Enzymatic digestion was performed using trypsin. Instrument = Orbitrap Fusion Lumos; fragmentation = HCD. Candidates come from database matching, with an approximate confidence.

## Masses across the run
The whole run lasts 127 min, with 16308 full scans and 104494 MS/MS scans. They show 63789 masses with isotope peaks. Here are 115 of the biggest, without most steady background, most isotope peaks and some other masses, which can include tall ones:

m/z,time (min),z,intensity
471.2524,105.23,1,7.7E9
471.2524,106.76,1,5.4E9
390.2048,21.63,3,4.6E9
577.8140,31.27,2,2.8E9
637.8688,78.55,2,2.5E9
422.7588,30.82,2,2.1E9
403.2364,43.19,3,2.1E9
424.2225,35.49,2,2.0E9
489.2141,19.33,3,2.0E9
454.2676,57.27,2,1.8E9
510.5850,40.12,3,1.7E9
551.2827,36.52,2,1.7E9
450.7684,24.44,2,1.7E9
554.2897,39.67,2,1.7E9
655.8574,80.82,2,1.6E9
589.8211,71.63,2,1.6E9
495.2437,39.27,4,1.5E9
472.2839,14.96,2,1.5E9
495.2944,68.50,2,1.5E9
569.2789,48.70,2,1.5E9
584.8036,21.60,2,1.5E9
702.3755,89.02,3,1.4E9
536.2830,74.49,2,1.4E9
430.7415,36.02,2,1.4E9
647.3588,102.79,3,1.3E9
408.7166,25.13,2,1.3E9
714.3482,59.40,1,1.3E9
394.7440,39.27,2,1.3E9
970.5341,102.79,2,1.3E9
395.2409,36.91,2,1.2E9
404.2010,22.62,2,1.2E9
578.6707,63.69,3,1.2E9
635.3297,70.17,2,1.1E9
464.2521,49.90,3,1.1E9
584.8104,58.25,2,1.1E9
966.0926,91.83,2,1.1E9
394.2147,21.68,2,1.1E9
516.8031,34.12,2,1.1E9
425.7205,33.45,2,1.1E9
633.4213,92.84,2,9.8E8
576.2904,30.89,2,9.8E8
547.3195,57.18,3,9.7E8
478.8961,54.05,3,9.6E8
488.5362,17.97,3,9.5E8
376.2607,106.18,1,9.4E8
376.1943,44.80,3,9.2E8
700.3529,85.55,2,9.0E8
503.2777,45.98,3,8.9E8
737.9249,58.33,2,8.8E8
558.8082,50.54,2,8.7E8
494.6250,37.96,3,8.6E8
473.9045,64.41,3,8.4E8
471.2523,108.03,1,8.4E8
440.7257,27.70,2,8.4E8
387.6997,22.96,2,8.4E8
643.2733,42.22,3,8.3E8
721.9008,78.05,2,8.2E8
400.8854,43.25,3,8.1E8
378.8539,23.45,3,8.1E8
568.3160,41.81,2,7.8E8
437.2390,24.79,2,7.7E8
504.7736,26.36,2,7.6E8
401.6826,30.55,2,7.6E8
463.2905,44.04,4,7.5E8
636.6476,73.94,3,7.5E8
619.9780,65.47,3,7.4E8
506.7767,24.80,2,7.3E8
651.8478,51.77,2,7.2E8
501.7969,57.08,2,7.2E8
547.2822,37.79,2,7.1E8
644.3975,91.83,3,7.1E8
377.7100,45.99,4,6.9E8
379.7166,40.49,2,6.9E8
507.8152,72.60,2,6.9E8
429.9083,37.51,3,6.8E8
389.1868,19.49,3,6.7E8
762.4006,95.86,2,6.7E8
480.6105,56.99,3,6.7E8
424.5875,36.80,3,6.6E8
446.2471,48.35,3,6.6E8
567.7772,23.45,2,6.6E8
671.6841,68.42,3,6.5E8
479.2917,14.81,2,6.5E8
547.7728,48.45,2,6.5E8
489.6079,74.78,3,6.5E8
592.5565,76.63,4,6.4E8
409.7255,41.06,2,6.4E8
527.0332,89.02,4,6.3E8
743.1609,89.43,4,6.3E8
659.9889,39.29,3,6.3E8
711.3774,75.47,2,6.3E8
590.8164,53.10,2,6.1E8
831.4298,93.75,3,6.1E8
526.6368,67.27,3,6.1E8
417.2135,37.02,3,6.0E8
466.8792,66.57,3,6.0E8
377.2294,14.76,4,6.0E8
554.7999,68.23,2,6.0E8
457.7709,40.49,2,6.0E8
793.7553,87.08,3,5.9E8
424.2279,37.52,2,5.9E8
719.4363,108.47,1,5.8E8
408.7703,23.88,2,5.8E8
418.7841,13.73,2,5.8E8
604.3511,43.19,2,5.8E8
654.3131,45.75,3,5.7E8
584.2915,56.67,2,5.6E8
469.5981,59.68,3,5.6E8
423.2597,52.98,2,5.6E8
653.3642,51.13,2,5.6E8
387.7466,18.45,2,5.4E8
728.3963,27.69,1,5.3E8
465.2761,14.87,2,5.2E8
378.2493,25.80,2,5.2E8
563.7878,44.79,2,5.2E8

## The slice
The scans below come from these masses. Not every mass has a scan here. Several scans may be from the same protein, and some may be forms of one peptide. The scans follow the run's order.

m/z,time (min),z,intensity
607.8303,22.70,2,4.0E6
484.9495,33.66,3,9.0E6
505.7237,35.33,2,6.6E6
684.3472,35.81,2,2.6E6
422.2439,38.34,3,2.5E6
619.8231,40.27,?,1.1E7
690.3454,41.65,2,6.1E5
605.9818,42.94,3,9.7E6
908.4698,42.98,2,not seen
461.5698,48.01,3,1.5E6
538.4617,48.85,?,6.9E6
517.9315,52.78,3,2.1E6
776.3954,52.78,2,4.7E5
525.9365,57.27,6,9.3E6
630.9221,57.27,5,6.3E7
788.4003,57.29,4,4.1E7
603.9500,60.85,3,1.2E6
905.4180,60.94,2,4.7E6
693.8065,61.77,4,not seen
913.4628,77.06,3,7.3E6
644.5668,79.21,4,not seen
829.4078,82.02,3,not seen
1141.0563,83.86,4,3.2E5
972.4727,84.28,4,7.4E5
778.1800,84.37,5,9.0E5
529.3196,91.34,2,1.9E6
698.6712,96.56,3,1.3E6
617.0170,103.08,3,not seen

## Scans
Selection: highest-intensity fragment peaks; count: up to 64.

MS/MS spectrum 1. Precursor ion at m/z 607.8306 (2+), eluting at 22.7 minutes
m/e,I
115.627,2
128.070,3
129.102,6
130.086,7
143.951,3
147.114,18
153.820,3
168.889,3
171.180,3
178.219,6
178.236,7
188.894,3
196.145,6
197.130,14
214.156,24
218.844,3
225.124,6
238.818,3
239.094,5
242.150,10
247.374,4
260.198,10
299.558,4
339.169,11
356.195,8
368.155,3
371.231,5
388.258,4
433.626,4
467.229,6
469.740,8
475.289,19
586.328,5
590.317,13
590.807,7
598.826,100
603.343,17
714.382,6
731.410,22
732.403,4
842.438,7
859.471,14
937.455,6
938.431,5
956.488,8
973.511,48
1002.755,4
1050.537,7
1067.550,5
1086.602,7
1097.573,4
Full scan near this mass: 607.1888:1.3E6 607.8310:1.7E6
Proposed peptide: QLNQQQSQIK
P(correct): 99%
Could also be: none close
Fragment assignments: y1-H2O (129.10), y1-NH3 (130.09), y1 (147.11), a2 (214.16), b2-NH3 (225.12), b2 (242.15), y2 (260.20), b3-NH3 (339.17), b3 (356.20), y3-NH3 (371.23), y3 (388.26), b4-NH3 (467.23), y4 (475.29), y5-NH3 (586.33), p-H2O^2 (598.83), y5 (603.34), y6-NH3 (714.38), y6 (731.41), y7-NH3 (842.44), y7 (859.47), b8-H2O (937.46), b8-NH3 (938.43), y8-NH3 (956.49), y8 (973.51), b9-H2O (1050.54), y9 (1086.60)

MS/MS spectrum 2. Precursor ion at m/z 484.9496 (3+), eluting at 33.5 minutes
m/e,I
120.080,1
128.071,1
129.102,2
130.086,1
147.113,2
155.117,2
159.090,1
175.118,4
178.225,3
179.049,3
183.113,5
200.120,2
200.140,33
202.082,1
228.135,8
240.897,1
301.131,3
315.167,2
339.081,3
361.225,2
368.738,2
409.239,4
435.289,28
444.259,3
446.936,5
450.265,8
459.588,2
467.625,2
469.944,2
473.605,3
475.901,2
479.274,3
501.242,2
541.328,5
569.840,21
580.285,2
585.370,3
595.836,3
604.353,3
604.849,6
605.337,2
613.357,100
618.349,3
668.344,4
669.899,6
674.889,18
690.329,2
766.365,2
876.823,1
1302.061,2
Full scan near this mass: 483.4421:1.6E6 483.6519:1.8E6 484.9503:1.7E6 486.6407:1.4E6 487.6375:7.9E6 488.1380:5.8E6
Proposed peptide: NLSGPDKRPVTLR
P(correct): 99%
Could also be: none close
Fragment assignments: y1 (175.12), a2 (200.14), b2 (228.14), b3 (315.17), y11^3 (409.24), y7^2 (435.29), y12^3 (446.94), p-NH3^3 (479.27), y9^2 (541.33), y10^2 (569.84), y5 (585.37), y11-H2O^2 (604.35), y11-NH3^2 (604.85), y11^2 (613.36), y12^2 (669.90)

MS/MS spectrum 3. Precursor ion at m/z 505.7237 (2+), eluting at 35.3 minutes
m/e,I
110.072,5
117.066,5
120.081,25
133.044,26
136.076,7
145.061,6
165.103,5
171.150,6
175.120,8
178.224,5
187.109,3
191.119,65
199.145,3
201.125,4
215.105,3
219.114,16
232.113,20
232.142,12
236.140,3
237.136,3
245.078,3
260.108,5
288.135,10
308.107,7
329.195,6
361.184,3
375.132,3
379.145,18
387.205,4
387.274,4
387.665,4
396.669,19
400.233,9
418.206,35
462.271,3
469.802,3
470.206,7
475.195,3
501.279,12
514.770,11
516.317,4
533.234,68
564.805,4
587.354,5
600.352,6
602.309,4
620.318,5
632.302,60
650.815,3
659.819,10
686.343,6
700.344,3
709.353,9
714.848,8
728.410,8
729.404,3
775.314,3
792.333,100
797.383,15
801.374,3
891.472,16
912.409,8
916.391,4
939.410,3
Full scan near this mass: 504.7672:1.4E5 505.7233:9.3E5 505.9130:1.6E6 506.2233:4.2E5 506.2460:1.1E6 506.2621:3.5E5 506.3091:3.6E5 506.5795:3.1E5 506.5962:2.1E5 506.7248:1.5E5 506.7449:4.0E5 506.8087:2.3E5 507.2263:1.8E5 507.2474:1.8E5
Proposed peptide: AFC[Carbamidomethyl]VDGEGR
P(correct): 99%
Could also be: none close
Fragment assignments: F immonium (120.08), C(cam) immonium (133.04), y1 (175.12), int. VD-CO (187.11), a2 (191.12), int. VD (215.11), b2 (219.11), int. C[Carbamidomethyl]V-CO (232.11), y2 (232.14), int. C[Carbamidomethyl]V (260.11), int. FC[Carbamidomethyl] (308.11), y3 (361.18), int. C[Carbamidomethyl]VD (375.13), b3 (379.15), y7-H2O^2 (387.67), y7^2 (396.67), y4 (418.21), y8^2 (470.21), y5 (533.23), y6 (632.30), y7-NH3 (775.31), y7 (792.33), y8 (939.41)
Apparently also in the isolation window: SGDEVHYQVTAGPR [z=3] - b2 (145.06), y3 (329.20), y4 (400.23), y5 (501.28), y6 (600.35), y7 (728.41), y8 (891.47)

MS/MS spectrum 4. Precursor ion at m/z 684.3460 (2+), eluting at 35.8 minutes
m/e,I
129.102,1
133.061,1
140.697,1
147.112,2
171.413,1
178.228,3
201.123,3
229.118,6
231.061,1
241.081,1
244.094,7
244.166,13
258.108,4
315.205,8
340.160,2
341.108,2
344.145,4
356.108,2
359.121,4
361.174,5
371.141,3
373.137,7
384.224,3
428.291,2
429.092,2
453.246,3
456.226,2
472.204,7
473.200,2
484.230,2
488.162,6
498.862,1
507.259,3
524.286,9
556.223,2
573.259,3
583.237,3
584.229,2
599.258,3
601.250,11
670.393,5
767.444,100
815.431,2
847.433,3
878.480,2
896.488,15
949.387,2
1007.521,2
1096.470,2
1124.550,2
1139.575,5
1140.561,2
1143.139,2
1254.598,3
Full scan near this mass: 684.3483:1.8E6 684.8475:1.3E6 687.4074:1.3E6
Proposed peptide: LDN[Deamidated]QEPGGQIAPK
P(correct): 98%
Could also be: none close
Fragment assignments: y1-H2O (129.10), y1 (147.11), a2 (201.12), b2 (229.12), int. DN[Deamidated] (231.06), int. N[Deamidated]Q (244.09), y2 (244.17), int. QE (258.11), y3 (315.21), int. PGGQ (340.16), b3 (344.15), int. DN[Deamidated]Q (359.12), int. N[Deamidated]QE (373.14), y8^2 (384.22), y4 (428.29), int. PGGQI (453.25), b4 (472.20), int. DN[Deamidated]QE (488.16), int. PGGQIA (524.29), b5-H2O (583.24), b5-NH3 (584.23), b5 (601.25), y7 (670.39), y8 (767.44), y9-H2O (878.48), y9 (896.49), y10-NH3 (1007.52), y11 (1139.58), y12 (1254.60)

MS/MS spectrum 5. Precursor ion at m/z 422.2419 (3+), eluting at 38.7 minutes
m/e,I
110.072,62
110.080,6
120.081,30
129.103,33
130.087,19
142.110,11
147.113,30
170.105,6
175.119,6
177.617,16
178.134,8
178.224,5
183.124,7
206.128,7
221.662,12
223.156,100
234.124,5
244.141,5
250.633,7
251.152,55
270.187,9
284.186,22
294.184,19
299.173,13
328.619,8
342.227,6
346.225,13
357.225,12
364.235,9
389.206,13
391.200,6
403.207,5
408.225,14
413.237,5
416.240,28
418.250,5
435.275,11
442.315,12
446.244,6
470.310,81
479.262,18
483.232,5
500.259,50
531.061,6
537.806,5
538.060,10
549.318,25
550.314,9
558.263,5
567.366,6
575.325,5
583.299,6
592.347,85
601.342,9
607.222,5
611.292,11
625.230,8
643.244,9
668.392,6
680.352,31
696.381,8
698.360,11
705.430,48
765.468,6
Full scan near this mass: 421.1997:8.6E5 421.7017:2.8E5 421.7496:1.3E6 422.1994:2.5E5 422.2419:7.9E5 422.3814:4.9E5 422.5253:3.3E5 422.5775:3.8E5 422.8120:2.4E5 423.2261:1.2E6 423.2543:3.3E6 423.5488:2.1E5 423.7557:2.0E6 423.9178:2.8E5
Proposed peptide: SRLLPPTPNNR
P(correct): 99%
Could also be: none close
Fragment assignments: y1 (175.12), b2 (244.14), y4^2 (250.63), b5^2 (284.19), b3 (357.23), y7-H2O^2 (389.21), y3 (403.21), p-H2O^3 (416.24), a4 (442.32), y8-NH3^2 (446.24), b4 (470.31), y4-NH3 (483.23), y4 (500.26), b5 (567.37), y5-H2O (583.30), y6-H2O (680.35), y6 (698.36), b7 (765.47)
Apparently also in the isolation window: HILANFK [z=2] - y1 (147.11), b2 (251.15), y2 (294.18), b3 (364.24), y3 (408.23), b4 (435.28), y4 (479.26), b5 (549.32), y5 (592.35), b6 (696.38), y6 (705.43)

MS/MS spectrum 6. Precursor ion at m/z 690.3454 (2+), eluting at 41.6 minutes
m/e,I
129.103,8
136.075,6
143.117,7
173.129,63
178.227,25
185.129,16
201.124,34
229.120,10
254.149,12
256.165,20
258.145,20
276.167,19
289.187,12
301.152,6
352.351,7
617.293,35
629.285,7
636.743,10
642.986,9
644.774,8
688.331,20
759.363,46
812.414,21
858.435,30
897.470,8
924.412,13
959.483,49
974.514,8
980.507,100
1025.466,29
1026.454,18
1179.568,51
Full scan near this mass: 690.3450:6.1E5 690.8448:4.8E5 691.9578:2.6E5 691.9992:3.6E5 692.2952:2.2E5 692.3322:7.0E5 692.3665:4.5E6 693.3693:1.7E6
Proposed peptide: TVGYTVAAPEDTR
P(correct): 99%
Could also be: none close
Fragment assignments: Y immonium (136.08), a2 (173.13), b2 (201.12), b3 (258.15), y2 (276.17), y5 (617.29), y6 (688.33), y7 (759.36), y8 (858.44), y9 (959.48), y11 (1179.57)

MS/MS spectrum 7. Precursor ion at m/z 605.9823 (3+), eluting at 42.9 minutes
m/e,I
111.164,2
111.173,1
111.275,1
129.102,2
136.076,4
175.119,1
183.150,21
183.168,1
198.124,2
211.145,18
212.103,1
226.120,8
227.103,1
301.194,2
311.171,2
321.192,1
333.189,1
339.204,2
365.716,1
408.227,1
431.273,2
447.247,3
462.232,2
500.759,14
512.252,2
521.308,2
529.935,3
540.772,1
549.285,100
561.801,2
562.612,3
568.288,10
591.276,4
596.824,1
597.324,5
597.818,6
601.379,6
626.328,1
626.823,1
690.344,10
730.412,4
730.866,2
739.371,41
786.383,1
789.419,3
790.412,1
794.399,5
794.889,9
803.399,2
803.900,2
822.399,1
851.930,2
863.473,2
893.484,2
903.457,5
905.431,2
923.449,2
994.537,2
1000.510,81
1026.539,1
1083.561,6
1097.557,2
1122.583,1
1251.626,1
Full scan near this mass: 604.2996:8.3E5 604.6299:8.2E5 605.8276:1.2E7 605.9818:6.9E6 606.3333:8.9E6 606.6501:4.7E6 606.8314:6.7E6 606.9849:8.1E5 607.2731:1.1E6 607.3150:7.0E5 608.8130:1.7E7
Proposed peptide: LPQPEEGATYEGIQRK
P(correct): 99%
Could also be: none close
Fragment assignments: y1-H2O (129.10), Y immonium (136.08), a2 (183.15), b2 (211.15), y5^2 (301.19), b3-H2O (321.19), b3 (339.20), y6^2 (365.72), y3 (431.27), y7^2 (447.25), y10^2 (561.80), y15^3 (568.29), y5 (601.38), y11^2 (626.33), y6 (730.41), y13-NH3^2 (730.87), y13^2 (739.37), y14-H2O^2 (794.40), y14-NH3^2 (794.89), y14^2 (803.40), y14^2 M+1 (803.90), b8 (822.40), y15^2 (851.93), y7 (893.48), b9-H2O (905.43), b9 (923.45), y8 (994.54), y10 (1122.58), y11 (1251.63)
Apparently also in the isolation window: LPPNVVEESAR [z=2] - y1 (175.12), y3 (333.19), y4 (462.23), b5 (521.31), y5 (591.28), y6 (690.34), y8 (903.46), y9 (1000.51), y10 (1097.56)

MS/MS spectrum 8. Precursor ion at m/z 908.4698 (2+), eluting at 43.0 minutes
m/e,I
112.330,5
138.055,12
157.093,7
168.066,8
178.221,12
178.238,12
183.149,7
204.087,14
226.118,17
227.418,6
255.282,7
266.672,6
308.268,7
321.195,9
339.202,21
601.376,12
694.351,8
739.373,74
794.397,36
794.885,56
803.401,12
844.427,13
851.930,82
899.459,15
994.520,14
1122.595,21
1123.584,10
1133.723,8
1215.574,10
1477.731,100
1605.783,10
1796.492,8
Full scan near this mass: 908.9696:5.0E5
Same neutral mass as scan 7, at another charge and at about the same time. The peaks in common include that scan's b3, y5, y8, y10, y13^2, y14^2 and y15^2.
Proposed peptide: LPQPEEGATYEGIQRK
P(correct): 90%
Could also be: none close
Fragment assignments: a2 (183.15), int. PQ (226.12), b3-H2O (321.20), b3 (339.20), y5 (601.38), b6 (694.35), y13^2 (739.37), y14-H2O^2 (794.40), y14-NH3^2 (794.89), y14^2 (803.40), y15^2 (851.93), p-H2O^2 (899.46), y8 (994.52), y10 (1122.60), b11 (1215.57), y13 (1477.73), y14 (1605.78)

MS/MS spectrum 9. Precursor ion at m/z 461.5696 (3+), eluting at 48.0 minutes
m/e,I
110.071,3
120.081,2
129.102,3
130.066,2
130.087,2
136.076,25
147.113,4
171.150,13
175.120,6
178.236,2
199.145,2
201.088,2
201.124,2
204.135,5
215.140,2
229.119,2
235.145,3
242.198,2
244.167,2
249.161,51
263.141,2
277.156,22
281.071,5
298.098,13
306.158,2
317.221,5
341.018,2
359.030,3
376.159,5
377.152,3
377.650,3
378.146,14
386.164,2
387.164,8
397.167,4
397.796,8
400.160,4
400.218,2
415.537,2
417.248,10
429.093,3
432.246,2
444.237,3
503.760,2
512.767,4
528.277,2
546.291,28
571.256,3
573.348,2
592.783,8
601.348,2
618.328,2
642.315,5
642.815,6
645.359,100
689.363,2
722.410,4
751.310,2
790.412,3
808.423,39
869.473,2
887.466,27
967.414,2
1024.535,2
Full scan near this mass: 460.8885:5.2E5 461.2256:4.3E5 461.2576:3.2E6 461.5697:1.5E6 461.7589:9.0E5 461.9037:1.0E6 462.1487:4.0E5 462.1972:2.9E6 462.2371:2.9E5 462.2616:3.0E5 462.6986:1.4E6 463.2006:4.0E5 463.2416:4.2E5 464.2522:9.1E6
Proposed peptide: VVC[Carbamidomethyl]HPTAWDLGK
P(correct): 99%
Could also be: none close
Fragment assignments: H immonium (110.07), y1-H2O (129.10), y1-NH3 (130.09), y1 (147.11), a2 (171.15), b2 (199.15), y2 (204.14), y3 (317.22), y4 (432.25), y8^2 (444.24), y9-H2O^2 (503.76), y9^2 (512.77), y10^2 (592.78), y5 (618.33), y11^2 (642.32), y11^2 M+1 (642.82), y6 (689.36), y7 (790.41), y8 (887.47), y9 (1024.54)

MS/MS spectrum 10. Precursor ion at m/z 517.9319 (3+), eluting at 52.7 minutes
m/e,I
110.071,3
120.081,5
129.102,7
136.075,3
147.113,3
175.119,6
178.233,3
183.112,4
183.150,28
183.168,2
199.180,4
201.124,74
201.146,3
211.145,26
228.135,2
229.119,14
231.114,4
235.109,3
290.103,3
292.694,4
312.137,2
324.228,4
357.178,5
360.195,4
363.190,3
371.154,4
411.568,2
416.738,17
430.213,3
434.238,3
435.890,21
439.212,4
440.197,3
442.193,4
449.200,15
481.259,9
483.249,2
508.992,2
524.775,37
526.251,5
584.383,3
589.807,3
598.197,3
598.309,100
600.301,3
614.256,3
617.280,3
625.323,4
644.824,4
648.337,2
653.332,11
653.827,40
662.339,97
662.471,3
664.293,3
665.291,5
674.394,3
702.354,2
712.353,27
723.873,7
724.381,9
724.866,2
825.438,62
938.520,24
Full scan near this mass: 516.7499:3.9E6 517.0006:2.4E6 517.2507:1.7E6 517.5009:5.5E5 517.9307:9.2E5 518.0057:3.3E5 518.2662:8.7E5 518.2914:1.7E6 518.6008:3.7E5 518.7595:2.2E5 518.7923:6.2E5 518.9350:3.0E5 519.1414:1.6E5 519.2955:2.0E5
Proposed peptide: DLQFSEIRETSAR
P(correct): 99%
Could also be: none close
Fragment assignments: F immonium (120.08), y1 (175.12), a2 (201.12), b2 (229.12), int. FS (235.11), b3 (357.18), y6^2 (360.20), y7^2 (416.74), y4 (434.24), y8^2 (481.26), y9^2 (524.78), y10^2 (598.31), y11-H2O^2 (653.33), y11^2 (662.34), y6-NH3 (702.35)

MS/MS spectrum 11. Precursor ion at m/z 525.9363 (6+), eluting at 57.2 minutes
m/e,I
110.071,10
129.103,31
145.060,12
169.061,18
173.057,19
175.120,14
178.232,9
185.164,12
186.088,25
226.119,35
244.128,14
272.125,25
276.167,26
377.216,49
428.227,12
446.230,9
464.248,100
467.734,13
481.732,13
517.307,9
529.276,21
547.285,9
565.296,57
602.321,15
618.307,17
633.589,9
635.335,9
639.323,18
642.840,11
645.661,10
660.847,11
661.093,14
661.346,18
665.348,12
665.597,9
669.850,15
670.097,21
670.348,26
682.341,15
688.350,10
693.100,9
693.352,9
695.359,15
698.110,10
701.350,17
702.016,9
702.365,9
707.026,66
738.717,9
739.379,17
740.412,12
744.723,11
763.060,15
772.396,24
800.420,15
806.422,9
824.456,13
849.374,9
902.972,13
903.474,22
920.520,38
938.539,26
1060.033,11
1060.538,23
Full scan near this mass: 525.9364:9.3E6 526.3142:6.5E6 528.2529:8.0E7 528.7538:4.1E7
Proposed peptide: DGVGQEPVHLESPAHEHRFPLGPVTSTTR
P(correct): 90%
Could also be: none close
Fragment assignments: H immonium (110.07), a2 (145.06), b2 (173.06), y1 (175.12), a3 (244.13), b3 (272.13), y2 (276.17), y3 (377.22), y4-H2O (446.23), y4 (464.25), y5-H2O (547.29), y5 (565.30), y19^3 (707.03), y20^3 (744.72), y8-H2O (800.42), y16^2 (903.47), y19^2 (1060.03), y19^2 M+1 (1060.54)

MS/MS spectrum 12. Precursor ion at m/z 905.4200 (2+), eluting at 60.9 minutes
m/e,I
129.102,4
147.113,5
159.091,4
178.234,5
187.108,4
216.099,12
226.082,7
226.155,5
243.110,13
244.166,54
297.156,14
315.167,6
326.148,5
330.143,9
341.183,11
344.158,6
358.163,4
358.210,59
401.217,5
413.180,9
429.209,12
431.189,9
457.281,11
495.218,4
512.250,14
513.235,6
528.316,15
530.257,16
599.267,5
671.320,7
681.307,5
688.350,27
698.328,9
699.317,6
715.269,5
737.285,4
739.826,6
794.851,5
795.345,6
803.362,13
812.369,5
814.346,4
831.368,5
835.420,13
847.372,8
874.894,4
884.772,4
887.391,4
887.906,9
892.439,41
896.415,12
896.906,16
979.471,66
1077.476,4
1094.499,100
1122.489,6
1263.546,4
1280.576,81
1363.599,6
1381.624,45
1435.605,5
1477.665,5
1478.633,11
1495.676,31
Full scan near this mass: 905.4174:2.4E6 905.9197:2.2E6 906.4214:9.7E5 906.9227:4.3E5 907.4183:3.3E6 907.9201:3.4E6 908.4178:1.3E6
Proposed peptide: VSQNTWDSGFC[Carbamidomethyl]AVNPK
P(correct): 99%
Could also be: none close
Fragment assignments: y1-H2O (129.10), y1 (147.11), W immonium (159.09), b2 (187.11), int. SQ (216.10), y2-H2O (226.16), int. QN (243.11), y2 (244.17), b3-H2O (297.16), b3 (315.17), int. QNT-H2O (326.15), int. SQN (330.14), y3-NH3 (341.18), int. QNT (344.16), y3 (358.21), a4 (401.22), b4 (429.21), int. SQNT (431.19), y4 (457.28), b5-H2O (512.25), b5-NH3 (513.24), y5 (528.32), b5 (530.26), y6-NH3 (671.32), y6 (688.35), b6-H2O (698.33), b6-NH3 (699.32), y13-NH3^2 (739.83), y14-H2O^2 (803.36), y14^2 (812.37), b7-NH3 (814.35), b7 (831.37), y7 (835.42), y15-NH3^2 (847.37), y8 (892.44), p-H2O^2 (896.42), p-NH3^2 (896.91), y9 (979.47), y10-NH3 (1077.48), y10 (1094.50), b10 (1122.49), y11-NH3 (1263.55), y11 (1280.58), y12 (1381.62), b13-NH3 (1435.61), y13-H2O (1477.67), y13-NH3 (1478.63), y13 (1495.68)

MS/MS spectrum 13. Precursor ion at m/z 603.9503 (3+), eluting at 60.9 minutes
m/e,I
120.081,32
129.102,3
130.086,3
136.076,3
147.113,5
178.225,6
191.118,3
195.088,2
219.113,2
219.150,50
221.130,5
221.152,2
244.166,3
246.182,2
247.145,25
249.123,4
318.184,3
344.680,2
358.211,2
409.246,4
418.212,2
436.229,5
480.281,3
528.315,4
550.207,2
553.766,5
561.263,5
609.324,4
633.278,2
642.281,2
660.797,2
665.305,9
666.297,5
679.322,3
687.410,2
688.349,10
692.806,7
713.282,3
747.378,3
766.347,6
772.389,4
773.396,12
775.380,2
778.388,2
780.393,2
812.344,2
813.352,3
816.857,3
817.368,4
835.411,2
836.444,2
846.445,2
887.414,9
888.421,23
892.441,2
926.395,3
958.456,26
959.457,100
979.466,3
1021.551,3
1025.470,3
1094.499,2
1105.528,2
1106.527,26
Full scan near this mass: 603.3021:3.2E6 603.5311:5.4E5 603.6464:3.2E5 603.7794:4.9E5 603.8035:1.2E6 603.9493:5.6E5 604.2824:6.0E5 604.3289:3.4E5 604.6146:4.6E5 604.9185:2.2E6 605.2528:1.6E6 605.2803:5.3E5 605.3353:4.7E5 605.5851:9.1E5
The same neutral mass as scan 12, at another charge and at about the same time. The peaks in common include that scan's y2, y3, y5, y6, y7, y8, y9 and y10.
Proposed peptide: VSQNTWDSGFC[Carbamidomethyl]AVNPK
P(correct): 99%
Could also be: none close
Fragment assignments: F immonium (120.08), y1-H2O (129.10), y1-NH3 (130.09), y1 (147.11), y2 (244.17), y6^2 (344.68), y3 (358.21), y7^2 (418.21), y5 (528.32), y6 (688.35), b7-H2O (813.35), y7 (835.41), y8 (892.44), y9 (979.47), y10 (1094.50)

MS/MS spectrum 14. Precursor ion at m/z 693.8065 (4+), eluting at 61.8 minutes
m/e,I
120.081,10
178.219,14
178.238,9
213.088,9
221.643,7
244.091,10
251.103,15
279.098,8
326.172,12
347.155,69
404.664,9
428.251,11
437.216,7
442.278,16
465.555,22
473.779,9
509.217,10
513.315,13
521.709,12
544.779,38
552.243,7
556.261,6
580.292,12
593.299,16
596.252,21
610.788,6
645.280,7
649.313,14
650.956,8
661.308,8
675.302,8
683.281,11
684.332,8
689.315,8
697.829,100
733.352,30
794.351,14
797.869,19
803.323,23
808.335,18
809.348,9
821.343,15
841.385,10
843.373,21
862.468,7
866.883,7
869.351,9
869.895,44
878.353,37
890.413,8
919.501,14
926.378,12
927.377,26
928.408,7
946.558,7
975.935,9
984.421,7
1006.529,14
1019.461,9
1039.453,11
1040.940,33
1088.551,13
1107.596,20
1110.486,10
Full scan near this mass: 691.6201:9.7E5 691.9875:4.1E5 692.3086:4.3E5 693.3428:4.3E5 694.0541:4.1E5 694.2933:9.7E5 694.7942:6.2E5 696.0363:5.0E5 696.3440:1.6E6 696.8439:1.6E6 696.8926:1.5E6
Proposed peptide: ENFC[Carbamidomethyl]RNPDGSEAPWC[Carbamidomethyl]FTSRPGMR as its M+1 isotope
P(correct): 90%
Could also be: none close
Fragment assignments: F immonium (120.08), b2 (244.09), y11^3 (465.56), y9^2 (556.26), y17^3 (650.96), y11-NH3^2 (689.32), y11^2 (697.83), y12^2 (733.35), y20^3 (794.35), y13^2 (797.87), b6-H2O (803.32), b6 (821.34), y14^2 (841.39), y21^3 (843.37), y15^2 (869.90), y17^2 (975.94)

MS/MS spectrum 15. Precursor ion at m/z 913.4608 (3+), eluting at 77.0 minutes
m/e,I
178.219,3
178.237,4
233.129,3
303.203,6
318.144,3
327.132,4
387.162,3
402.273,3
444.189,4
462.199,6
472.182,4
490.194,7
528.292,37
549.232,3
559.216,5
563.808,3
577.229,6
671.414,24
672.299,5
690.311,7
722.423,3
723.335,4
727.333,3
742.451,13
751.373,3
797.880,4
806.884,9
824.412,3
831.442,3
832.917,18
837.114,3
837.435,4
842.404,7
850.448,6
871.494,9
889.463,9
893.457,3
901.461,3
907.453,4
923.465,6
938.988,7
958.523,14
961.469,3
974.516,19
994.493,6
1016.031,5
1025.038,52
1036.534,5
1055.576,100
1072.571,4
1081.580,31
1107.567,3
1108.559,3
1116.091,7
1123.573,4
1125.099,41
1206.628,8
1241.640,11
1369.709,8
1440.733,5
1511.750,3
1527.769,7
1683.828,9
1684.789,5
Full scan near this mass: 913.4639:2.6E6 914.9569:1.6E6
Proposed peptide: GDGPYSLTAVIHSAQDAPSEAPTAVGVK
P(correct): 99%
Could also be: none close
Fragment assignments: y3 (303.20), int. GPY (318.14), b4 (327.13), y4 (402.27), a5 (462.20), b5-H2O (472.18), b5 (490.19), y11^2 (528.29), a6 (549.23), b6-H2O (559.22), y12^2 (563.81), b6 (577.23), y7 (671.41), b7-H2O (672.30), b7 (690.31), y8 (742.45), b16-H2O^2 (797.88), b16^2 (806.88), y17-NH3^2 (824.41), y17^2 (832.92), b17^2 (842.40), y9 (871.49), y18^2 (889.46), p-H2O^3 (907.45), y19^2 (938.99), y10 (958.52), b10 (961.47), y20^2 (974.52), y21-H2O^2 (1016.03), y21^2 (1025.04), y11 (1055.58), y22-H2O^2 (1072.57), y22^2 (1081.58), y23-H2O^2 (1116.09), y23^2 (1125.10), y24^2 (1206.63), y13 (1241.64), y14 (1369.71), y15 (1440.73), y16 (1527.77), b17 (1683.83)

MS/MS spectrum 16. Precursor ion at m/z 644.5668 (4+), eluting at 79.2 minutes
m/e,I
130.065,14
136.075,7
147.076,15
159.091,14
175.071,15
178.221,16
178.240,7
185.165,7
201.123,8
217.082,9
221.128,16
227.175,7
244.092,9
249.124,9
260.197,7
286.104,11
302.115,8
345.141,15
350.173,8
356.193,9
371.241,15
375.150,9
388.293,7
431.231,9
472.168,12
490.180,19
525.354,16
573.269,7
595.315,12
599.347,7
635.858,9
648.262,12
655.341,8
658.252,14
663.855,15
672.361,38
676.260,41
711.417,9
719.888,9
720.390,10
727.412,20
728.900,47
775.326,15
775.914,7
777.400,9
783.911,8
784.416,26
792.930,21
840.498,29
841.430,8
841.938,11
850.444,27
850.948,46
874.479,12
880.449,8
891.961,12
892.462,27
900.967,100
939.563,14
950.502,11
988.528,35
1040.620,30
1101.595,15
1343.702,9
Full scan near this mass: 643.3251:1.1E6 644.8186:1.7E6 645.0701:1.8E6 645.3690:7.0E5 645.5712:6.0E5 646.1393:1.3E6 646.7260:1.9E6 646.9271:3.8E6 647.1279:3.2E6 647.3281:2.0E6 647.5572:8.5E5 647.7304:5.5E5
Proposed peptide: SSEADWVTDQLNQINYADHKLK
P(correct): 99%
Could also be: none close
Fragment assignments: Y immonium (136.08), a2 (147.08), W immonium (159.09), b2 (175.07), int. VT (201.12), int. SE (217.08), int. DQ (244.09), y2 (260.20), b3-H2O (286.10), int. DW (302.12), int. TDQ (345.14), int. QLN (356.19), b4 (375.15), y3 (388.29), b5-H2O (472.17), b5 (490.18), y4 (525.35), a6 (648.26), b6-H2O (658.25), y11^2 (672.36), b6 (676.26), y6 (711.42), y12-H2O^2 (719.89), y12-NH3^2 (720.39), y12^2 (728.90), b7 (775.33), y13-NH3^2 (784.42), y13^2 (792.93), y14-H2O^2 (841.43), y14-NH3^2 (841.94), y14^2 (850.44), y14^2 M+1 (850.95), y7 (874.48), y15-H2O^2 (891.96), y15-NH3^2 (892.46), y15^2 (900.97), y16^2 (950.50), y8 (988.53), y11 (1343.70)

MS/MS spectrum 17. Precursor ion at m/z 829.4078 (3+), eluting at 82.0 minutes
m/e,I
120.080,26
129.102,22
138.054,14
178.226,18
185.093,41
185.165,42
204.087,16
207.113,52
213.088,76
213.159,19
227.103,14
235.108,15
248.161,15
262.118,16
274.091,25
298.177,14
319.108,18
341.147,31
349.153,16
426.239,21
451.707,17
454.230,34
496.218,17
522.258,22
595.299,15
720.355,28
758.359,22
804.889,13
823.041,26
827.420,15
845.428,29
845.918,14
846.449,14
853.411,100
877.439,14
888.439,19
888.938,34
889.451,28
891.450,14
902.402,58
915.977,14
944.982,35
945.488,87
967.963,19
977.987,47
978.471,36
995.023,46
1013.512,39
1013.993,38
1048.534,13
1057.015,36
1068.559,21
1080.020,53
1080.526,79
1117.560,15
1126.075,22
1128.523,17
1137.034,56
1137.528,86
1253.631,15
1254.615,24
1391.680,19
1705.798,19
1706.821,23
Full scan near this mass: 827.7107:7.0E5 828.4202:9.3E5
Proposed peptide: IVC[Carbamidomethyl]SASDVDVNFDVFLQRGDTK as its M+1 isotope
P(correct): 90%
Could also be: none close
Fragment assignments: F immonium (120.08), y1-H2O (129.10), a2 (185.17), b2 (213.16), y2 (248.16), y12^2 (720.36), y20^3 (758.36), y14^2 (827.42), y17^2 (977.99), y18^2 (1013.51), y19^2 (1057.02), y20-NH3^2 (1128.52), y20^2 (1137.03), y20^2 M+1 (1137.53)

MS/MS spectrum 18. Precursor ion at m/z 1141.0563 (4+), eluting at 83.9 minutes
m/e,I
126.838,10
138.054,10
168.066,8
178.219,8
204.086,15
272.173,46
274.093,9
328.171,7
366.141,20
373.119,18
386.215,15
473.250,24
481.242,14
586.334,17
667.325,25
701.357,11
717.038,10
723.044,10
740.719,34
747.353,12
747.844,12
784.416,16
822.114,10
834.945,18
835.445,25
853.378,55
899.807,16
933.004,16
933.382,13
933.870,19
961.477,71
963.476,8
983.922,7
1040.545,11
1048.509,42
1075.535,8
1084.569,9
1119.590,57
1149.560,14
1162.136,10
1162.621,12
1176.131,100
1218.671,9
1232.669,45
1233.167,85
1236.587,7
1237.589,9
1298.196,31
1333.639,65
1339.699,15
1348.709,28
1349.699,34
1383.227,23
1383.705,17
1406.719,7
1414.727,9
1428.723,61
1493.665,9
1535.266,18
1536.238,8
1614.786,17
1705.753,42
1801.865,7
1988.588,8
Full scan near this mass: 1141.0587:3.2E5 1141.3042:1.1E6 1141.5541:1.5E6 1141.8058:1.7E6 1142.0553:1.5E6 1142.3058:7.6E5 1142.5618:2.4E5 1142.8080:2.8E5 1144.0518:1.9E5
Proposed peptide: RIFYLPAYNC[Carbamidomethyl]TLRPVSQSAIIMTC[Carbamidomethyl]PDC[Carbamidomethyl]PSTSPYDLSNPR
P(correct): 98%
Could also be: none close
Fragment assignments: y2 (272.17), int. C[Carbamidomethyl]PD (373.12), y3 (386.22), y4 (473.25), y8^2 (481.24), y5 (586.33), y12^2 (667.33), y6 (701.36), b18^3 (723.04), b20^3 (784.42), b21^3 (822.11), b13^2 (834.95), b13^2 M+1 (835.45), y15^2 (853.38), b15^2 (933.00), y8 (961.48), y17^2 (983.92), b17^2 (1040.55), y9 (1048.51), b18-NH3^2 (1075.54), b19^2 (1119.59), y10 (1149.56), b20^2 (1176.13), b21^2 (1232.67), b21^2 M+1 (1233.17), y11 (1236.59), y11 M+1 (1237.59), b22^2 (1298.20), y12 (1333.64), b23-H2O^2 (1339.70), b23^2 (1348.71), b24^2 (1428.72), y13 (1493.67), b27^2 (1614.79), y15 (1705.75)

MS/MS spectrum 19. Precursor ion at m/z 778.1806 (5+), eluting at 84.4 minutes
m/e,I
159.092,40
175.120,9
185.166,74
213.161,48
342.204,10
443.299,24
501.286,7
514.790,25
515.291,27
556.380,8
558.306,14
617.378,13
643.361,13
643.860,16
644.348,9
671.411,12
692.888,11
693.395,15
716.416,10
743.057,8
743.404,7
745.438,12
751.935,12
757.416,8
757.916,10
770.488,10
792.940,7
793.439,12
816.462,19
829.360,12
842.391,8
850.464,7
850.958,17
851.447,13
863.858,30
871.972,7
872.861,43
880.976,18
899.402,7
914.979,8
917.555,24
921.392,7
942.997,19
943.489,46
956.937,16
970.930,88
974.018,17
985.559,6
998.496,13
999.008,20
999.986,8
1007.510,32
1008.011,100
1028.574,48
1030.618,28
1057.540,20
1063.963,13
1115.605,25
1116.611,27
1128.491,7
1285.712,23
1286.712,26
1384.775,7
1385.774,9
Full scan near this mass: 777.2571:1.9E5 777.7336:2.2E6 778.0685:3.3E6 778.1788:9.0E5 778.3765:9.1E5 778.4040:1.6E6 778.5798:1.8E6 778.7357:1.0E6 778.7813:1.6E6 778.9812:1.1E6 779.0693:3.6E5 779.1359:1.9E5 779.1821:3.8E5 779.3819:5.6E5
Proposed peptide: IEC[Carbamidomethyl]VLRENC[Carbamidomethyl]HC[Carbamidomethyl]GESPVWEEASNSLLFVDIPAKK
P(correct): 90%
Could also be: none close
Fragment assignments: W immonium (159.09), y4 (443.30), y5 (556.38), y6 (671.41), y13^2 (716.42), y14^2 (751.94), y7 (770.49), y15^2 (816.46), b13^2 (829.36), b14-H2O^2 (863.86), y16-H2O^2 (871.97), b14^2 (872.86), y16^2 (880.98), y8 (917.56), b15^2 (921.39), b16^2 (970.93), y17^2 (974.02), y9 (1030.62), b17^2 (1063.96), y20^2 (1115.61), b18^2 (1128.49)

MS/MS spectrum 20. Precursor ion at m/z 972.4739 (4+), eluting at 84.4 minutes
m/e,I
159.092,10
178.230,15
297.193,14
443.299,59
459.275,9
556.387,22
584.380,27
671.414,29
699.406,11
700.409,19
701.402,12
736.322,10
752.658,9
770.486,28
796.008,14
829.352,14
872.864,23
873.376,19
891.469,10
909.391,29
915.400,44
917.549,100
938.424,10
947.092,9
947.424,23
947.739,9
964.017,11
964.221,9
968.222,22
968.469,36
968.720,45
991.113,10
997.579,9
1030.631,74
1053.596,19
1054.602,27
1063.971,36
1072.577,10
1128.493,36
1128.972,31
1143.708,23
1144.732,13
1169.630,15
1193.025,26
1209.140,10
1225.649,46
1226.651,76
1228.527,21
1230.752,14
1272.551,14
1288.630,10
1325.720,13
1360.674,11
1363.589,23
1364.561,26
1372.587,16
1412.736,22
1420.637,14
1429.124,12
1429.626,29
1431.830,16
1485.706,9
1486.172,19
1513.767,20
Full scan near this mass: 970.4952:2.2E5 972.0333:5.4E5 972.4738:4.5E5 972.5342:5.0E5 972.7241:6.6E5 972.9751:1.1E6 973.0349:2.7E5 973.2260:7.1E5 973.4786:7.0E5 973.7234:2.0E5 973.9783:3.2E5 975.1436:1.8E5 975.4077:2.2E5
The same neutral mass as scan 19, at another charge and at about the same time. The peaks in common include scan 19's b17^2, b18^2, y4, y5, y6, y7, y8 and y9.
Proposed peptide: IEC[Carbamidomethyl]VLRENC[Carbamidomethyl]HC[Carbamidomethyl]GESPVWEEASNSLLFVDIPAKK
P(correct): 99%
Could also be: none close
Fragment assignments: W immonium (159.09), int. PAK (297.19), y4 (443.30), y8^2 (459.28), y5 (556.39), y6 (671.41), b11^2 (736.32), b18^3 (752.66), y7 (770.49), b13^2 (829.35), b14^2 (872.86), b23^3 (915.40), y8 (917.55), p-NH3^4 (968.22), p-NH3^4 M+1 (968.47), p-NH3^4 M+2 (968.72), y9 (1030.63), b17^2 (1063.97), b18^2 (1128.49), y10 (1143.71), b19^2 (1193.03), b20^2 (1228.53), y11 (1230.75), y23^2 (1288.63), b23-H2O^2 (1363.59), b23^2 (1372.59), b24-NH3^2 (1420.64), b24^2 (1429.12), b24^2 M+1 (1429.63), y13 (1431.83), y26-NH3^2 (1485.71)
Apparently also in the isolation window: VLAFTSVGDGPLSDPIQVK [z=2] - y5 (584.38), y6 (699.41), y10 (1053.60), y12 (1225.65)

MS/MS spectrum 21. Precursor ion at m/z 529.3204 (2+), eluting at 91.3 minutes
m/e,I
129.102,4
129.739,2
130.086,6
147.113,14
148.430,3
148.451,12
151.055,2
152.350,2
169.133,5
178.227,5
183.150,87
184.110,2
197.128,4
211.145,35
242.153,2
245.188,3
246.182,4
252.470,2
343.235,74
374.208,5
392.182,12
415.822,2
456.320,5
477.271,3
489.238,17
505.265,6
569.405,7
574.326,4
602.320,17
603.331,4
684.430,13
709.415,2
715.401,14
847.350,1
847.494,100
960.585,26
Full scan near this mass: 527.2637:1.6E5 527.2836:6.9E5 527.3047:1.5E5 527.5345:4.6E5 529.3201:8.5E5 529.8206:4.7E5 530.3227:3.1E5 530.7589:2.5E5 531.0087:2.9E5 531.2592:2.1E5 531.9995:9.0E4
Proposed peptide: PIYDLIPVK
P(correct): 99%
Could also be: none close
Fragment assignments: y1-H2O (129.10), y1-NH3 (130.09), y1 (147.11), int. PV-CO (169.13), a2 (183.15), int. PV (197.13), b2 (211.15), y2 (246.18), y3 (343.24), b3 (374.21), int. IYD (392.18), y4 (456.32), b4 (489.24), int. IYDL (505.27), y5 (569.41), a5 (574.33), b5 (602.32), y6 (684.43), b6 (715.40), y7 (847.49), y8 (960.59)

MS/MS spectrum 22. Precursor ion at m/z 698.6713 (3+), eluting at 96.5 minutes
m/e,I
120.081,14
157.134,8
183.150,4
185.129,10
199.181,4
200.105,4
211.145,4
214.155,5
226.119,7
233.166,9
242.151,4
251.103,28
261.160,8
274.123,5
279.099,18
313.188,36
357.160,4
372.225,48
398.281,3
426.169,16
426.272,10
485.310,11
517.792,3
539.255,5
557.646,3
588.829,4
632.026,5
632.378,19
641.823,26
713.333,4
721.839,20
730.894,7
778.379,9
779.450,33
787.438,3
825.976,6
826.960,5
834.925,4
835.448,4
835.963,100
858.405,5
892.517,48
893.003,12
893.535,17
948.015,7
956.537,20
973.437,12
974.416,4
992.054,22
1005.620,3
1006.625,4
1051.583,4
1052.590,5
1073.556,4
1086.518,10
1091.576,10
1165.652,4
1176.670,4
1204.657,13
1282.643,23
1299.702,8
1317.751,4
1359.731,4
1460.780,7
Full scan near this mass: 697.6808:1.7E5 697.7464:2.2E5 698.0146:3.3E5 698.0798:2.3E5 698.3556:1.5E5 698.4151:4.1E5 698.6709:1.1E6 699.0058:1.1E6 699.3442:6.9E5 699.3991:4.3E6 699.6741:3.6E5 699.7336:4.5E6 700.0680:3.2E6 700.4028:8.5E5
Proposed peptide: DYFIIC[Carbamidomethyl]PVIDMASHWAR
P(correct): 99%
Could also be: none close
Fragment assignments: F immonium (120.08), a2 (251.10), b2 (279.10), int. C[Carbamidomethyl]PV (357.16), b3 (426.17), b4 (539.26), y11^2 (641.82), y12-NH3^2 (713.33), y12^2 (721.84), y13^2 (778.38), y14^2 (834.93), y7 (858.41), y8 (973.44), y9 (1086.52), y11 (1282.64)

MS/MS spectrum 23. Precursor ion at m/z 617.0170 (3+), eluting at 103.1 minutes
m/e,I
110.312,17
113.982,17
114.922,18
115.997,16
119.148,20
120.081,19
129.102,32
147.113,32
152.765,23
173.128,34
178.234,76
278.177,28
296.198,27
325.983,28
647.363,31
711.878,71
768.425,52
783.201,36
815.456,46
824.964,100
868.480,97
Proposed peptide: LSLLEELTLAENQLLK and a sodium ion in place of a proton (+21.982 Da), position not fixed by the fragments
P(correct): 40%
Could also be: none close
Fragment assignments: y1-H2O (129.10), y1 (147.11), a2 (173.13), b3-H2O (296.20), y11^2 (647.36), y12^2 (711.88), y13^2 (768.43), y7 (815.46), y14^2 (824.96), y15^2 (868.48)

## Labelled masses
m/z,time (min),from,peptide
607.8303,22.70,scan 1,QLNQQQSQIK
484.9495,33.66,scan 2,NLSGPDKRPVTLR
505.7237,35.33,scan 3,AFC[Carbamidomethyl]VDGEGR
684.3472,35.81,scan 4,LDN[Deamidated]QEPGGQIAPK
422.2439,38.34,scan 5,SRLLPPTPNNR
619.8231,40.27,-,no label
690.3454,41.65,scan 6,TVGYTVAAPEDTR
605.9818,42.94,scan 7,LPQPEEGATYEGIQRK
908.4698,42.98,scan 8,LPQPEEGATYEGIQRK
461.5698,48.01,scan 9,VVC[Carbamidomethyl]HPTAWDLGK
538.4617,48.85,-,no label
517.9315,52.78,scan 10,DLQFSEIRETSAR
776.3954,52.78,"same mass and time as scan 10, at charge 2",DLQFSEIRETSAR
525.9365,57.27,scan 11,DGVGQEPVHLESPAHEHRFPLGPVTSTTR
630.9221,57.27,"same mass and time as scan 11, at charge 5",DGVGQEPVHLESPAHEHRFPLGPVTSTTR
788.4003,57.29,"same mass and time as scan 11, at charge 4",DGVGQEPVHLESPAHEHRFPLGPVTSTTR
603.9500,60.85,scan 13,VSQNTWDSGFC[Carbamidomethyl]AVNPK
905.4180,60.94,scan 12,VSQNTWDSGFC[Carbamidomethyl]AVNPK
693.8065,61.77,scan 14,ENFC[Carbamidomethyl]RNPDGSEAPWC[Carbamidomethyl]FTSRPGMR as its M+1 isotope
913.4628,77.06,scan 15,GDGPYSLTAVIHSAQDAPSEAPTAVGVK
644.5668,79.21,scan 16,SSEADWVTDQLNQINYADHKLK
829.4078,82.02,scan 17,IVC[Carbamidomethyl]SASDVDVNFDVFLQRGDTK as its M+1 isotope
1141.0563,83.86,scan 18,RIFYLPAYNC[Carbamidomethyl]TLRPVSQSAIIMTC[Carbamidomethyl]PDC[Carbamidomethyl]PSTSPYDLSNPR
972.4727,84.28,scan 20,IEC[Carbamidomethyl]VLRENC[Carbamidomethyl]HC[Carbamidomethyl]GESPVWEEASNSLLFVDIPAKK
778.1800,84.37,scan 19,IEC[Carbamidomethyl]VLRENC[Carbamidomethyl]HC[Carbamidomethyl]GESPVWEEASNSLLFVDIPAKK
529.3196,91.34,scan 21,PIYDLIPVK
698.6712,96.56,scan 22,DYFIIC[Carbamidomethyl]PVIDMASHWAR
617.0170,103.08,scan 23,"LSLLEELTLAENQLLK, carrying a sodium ion in place of a proton (+21.982 Da) at an undetermined site (only a guess)"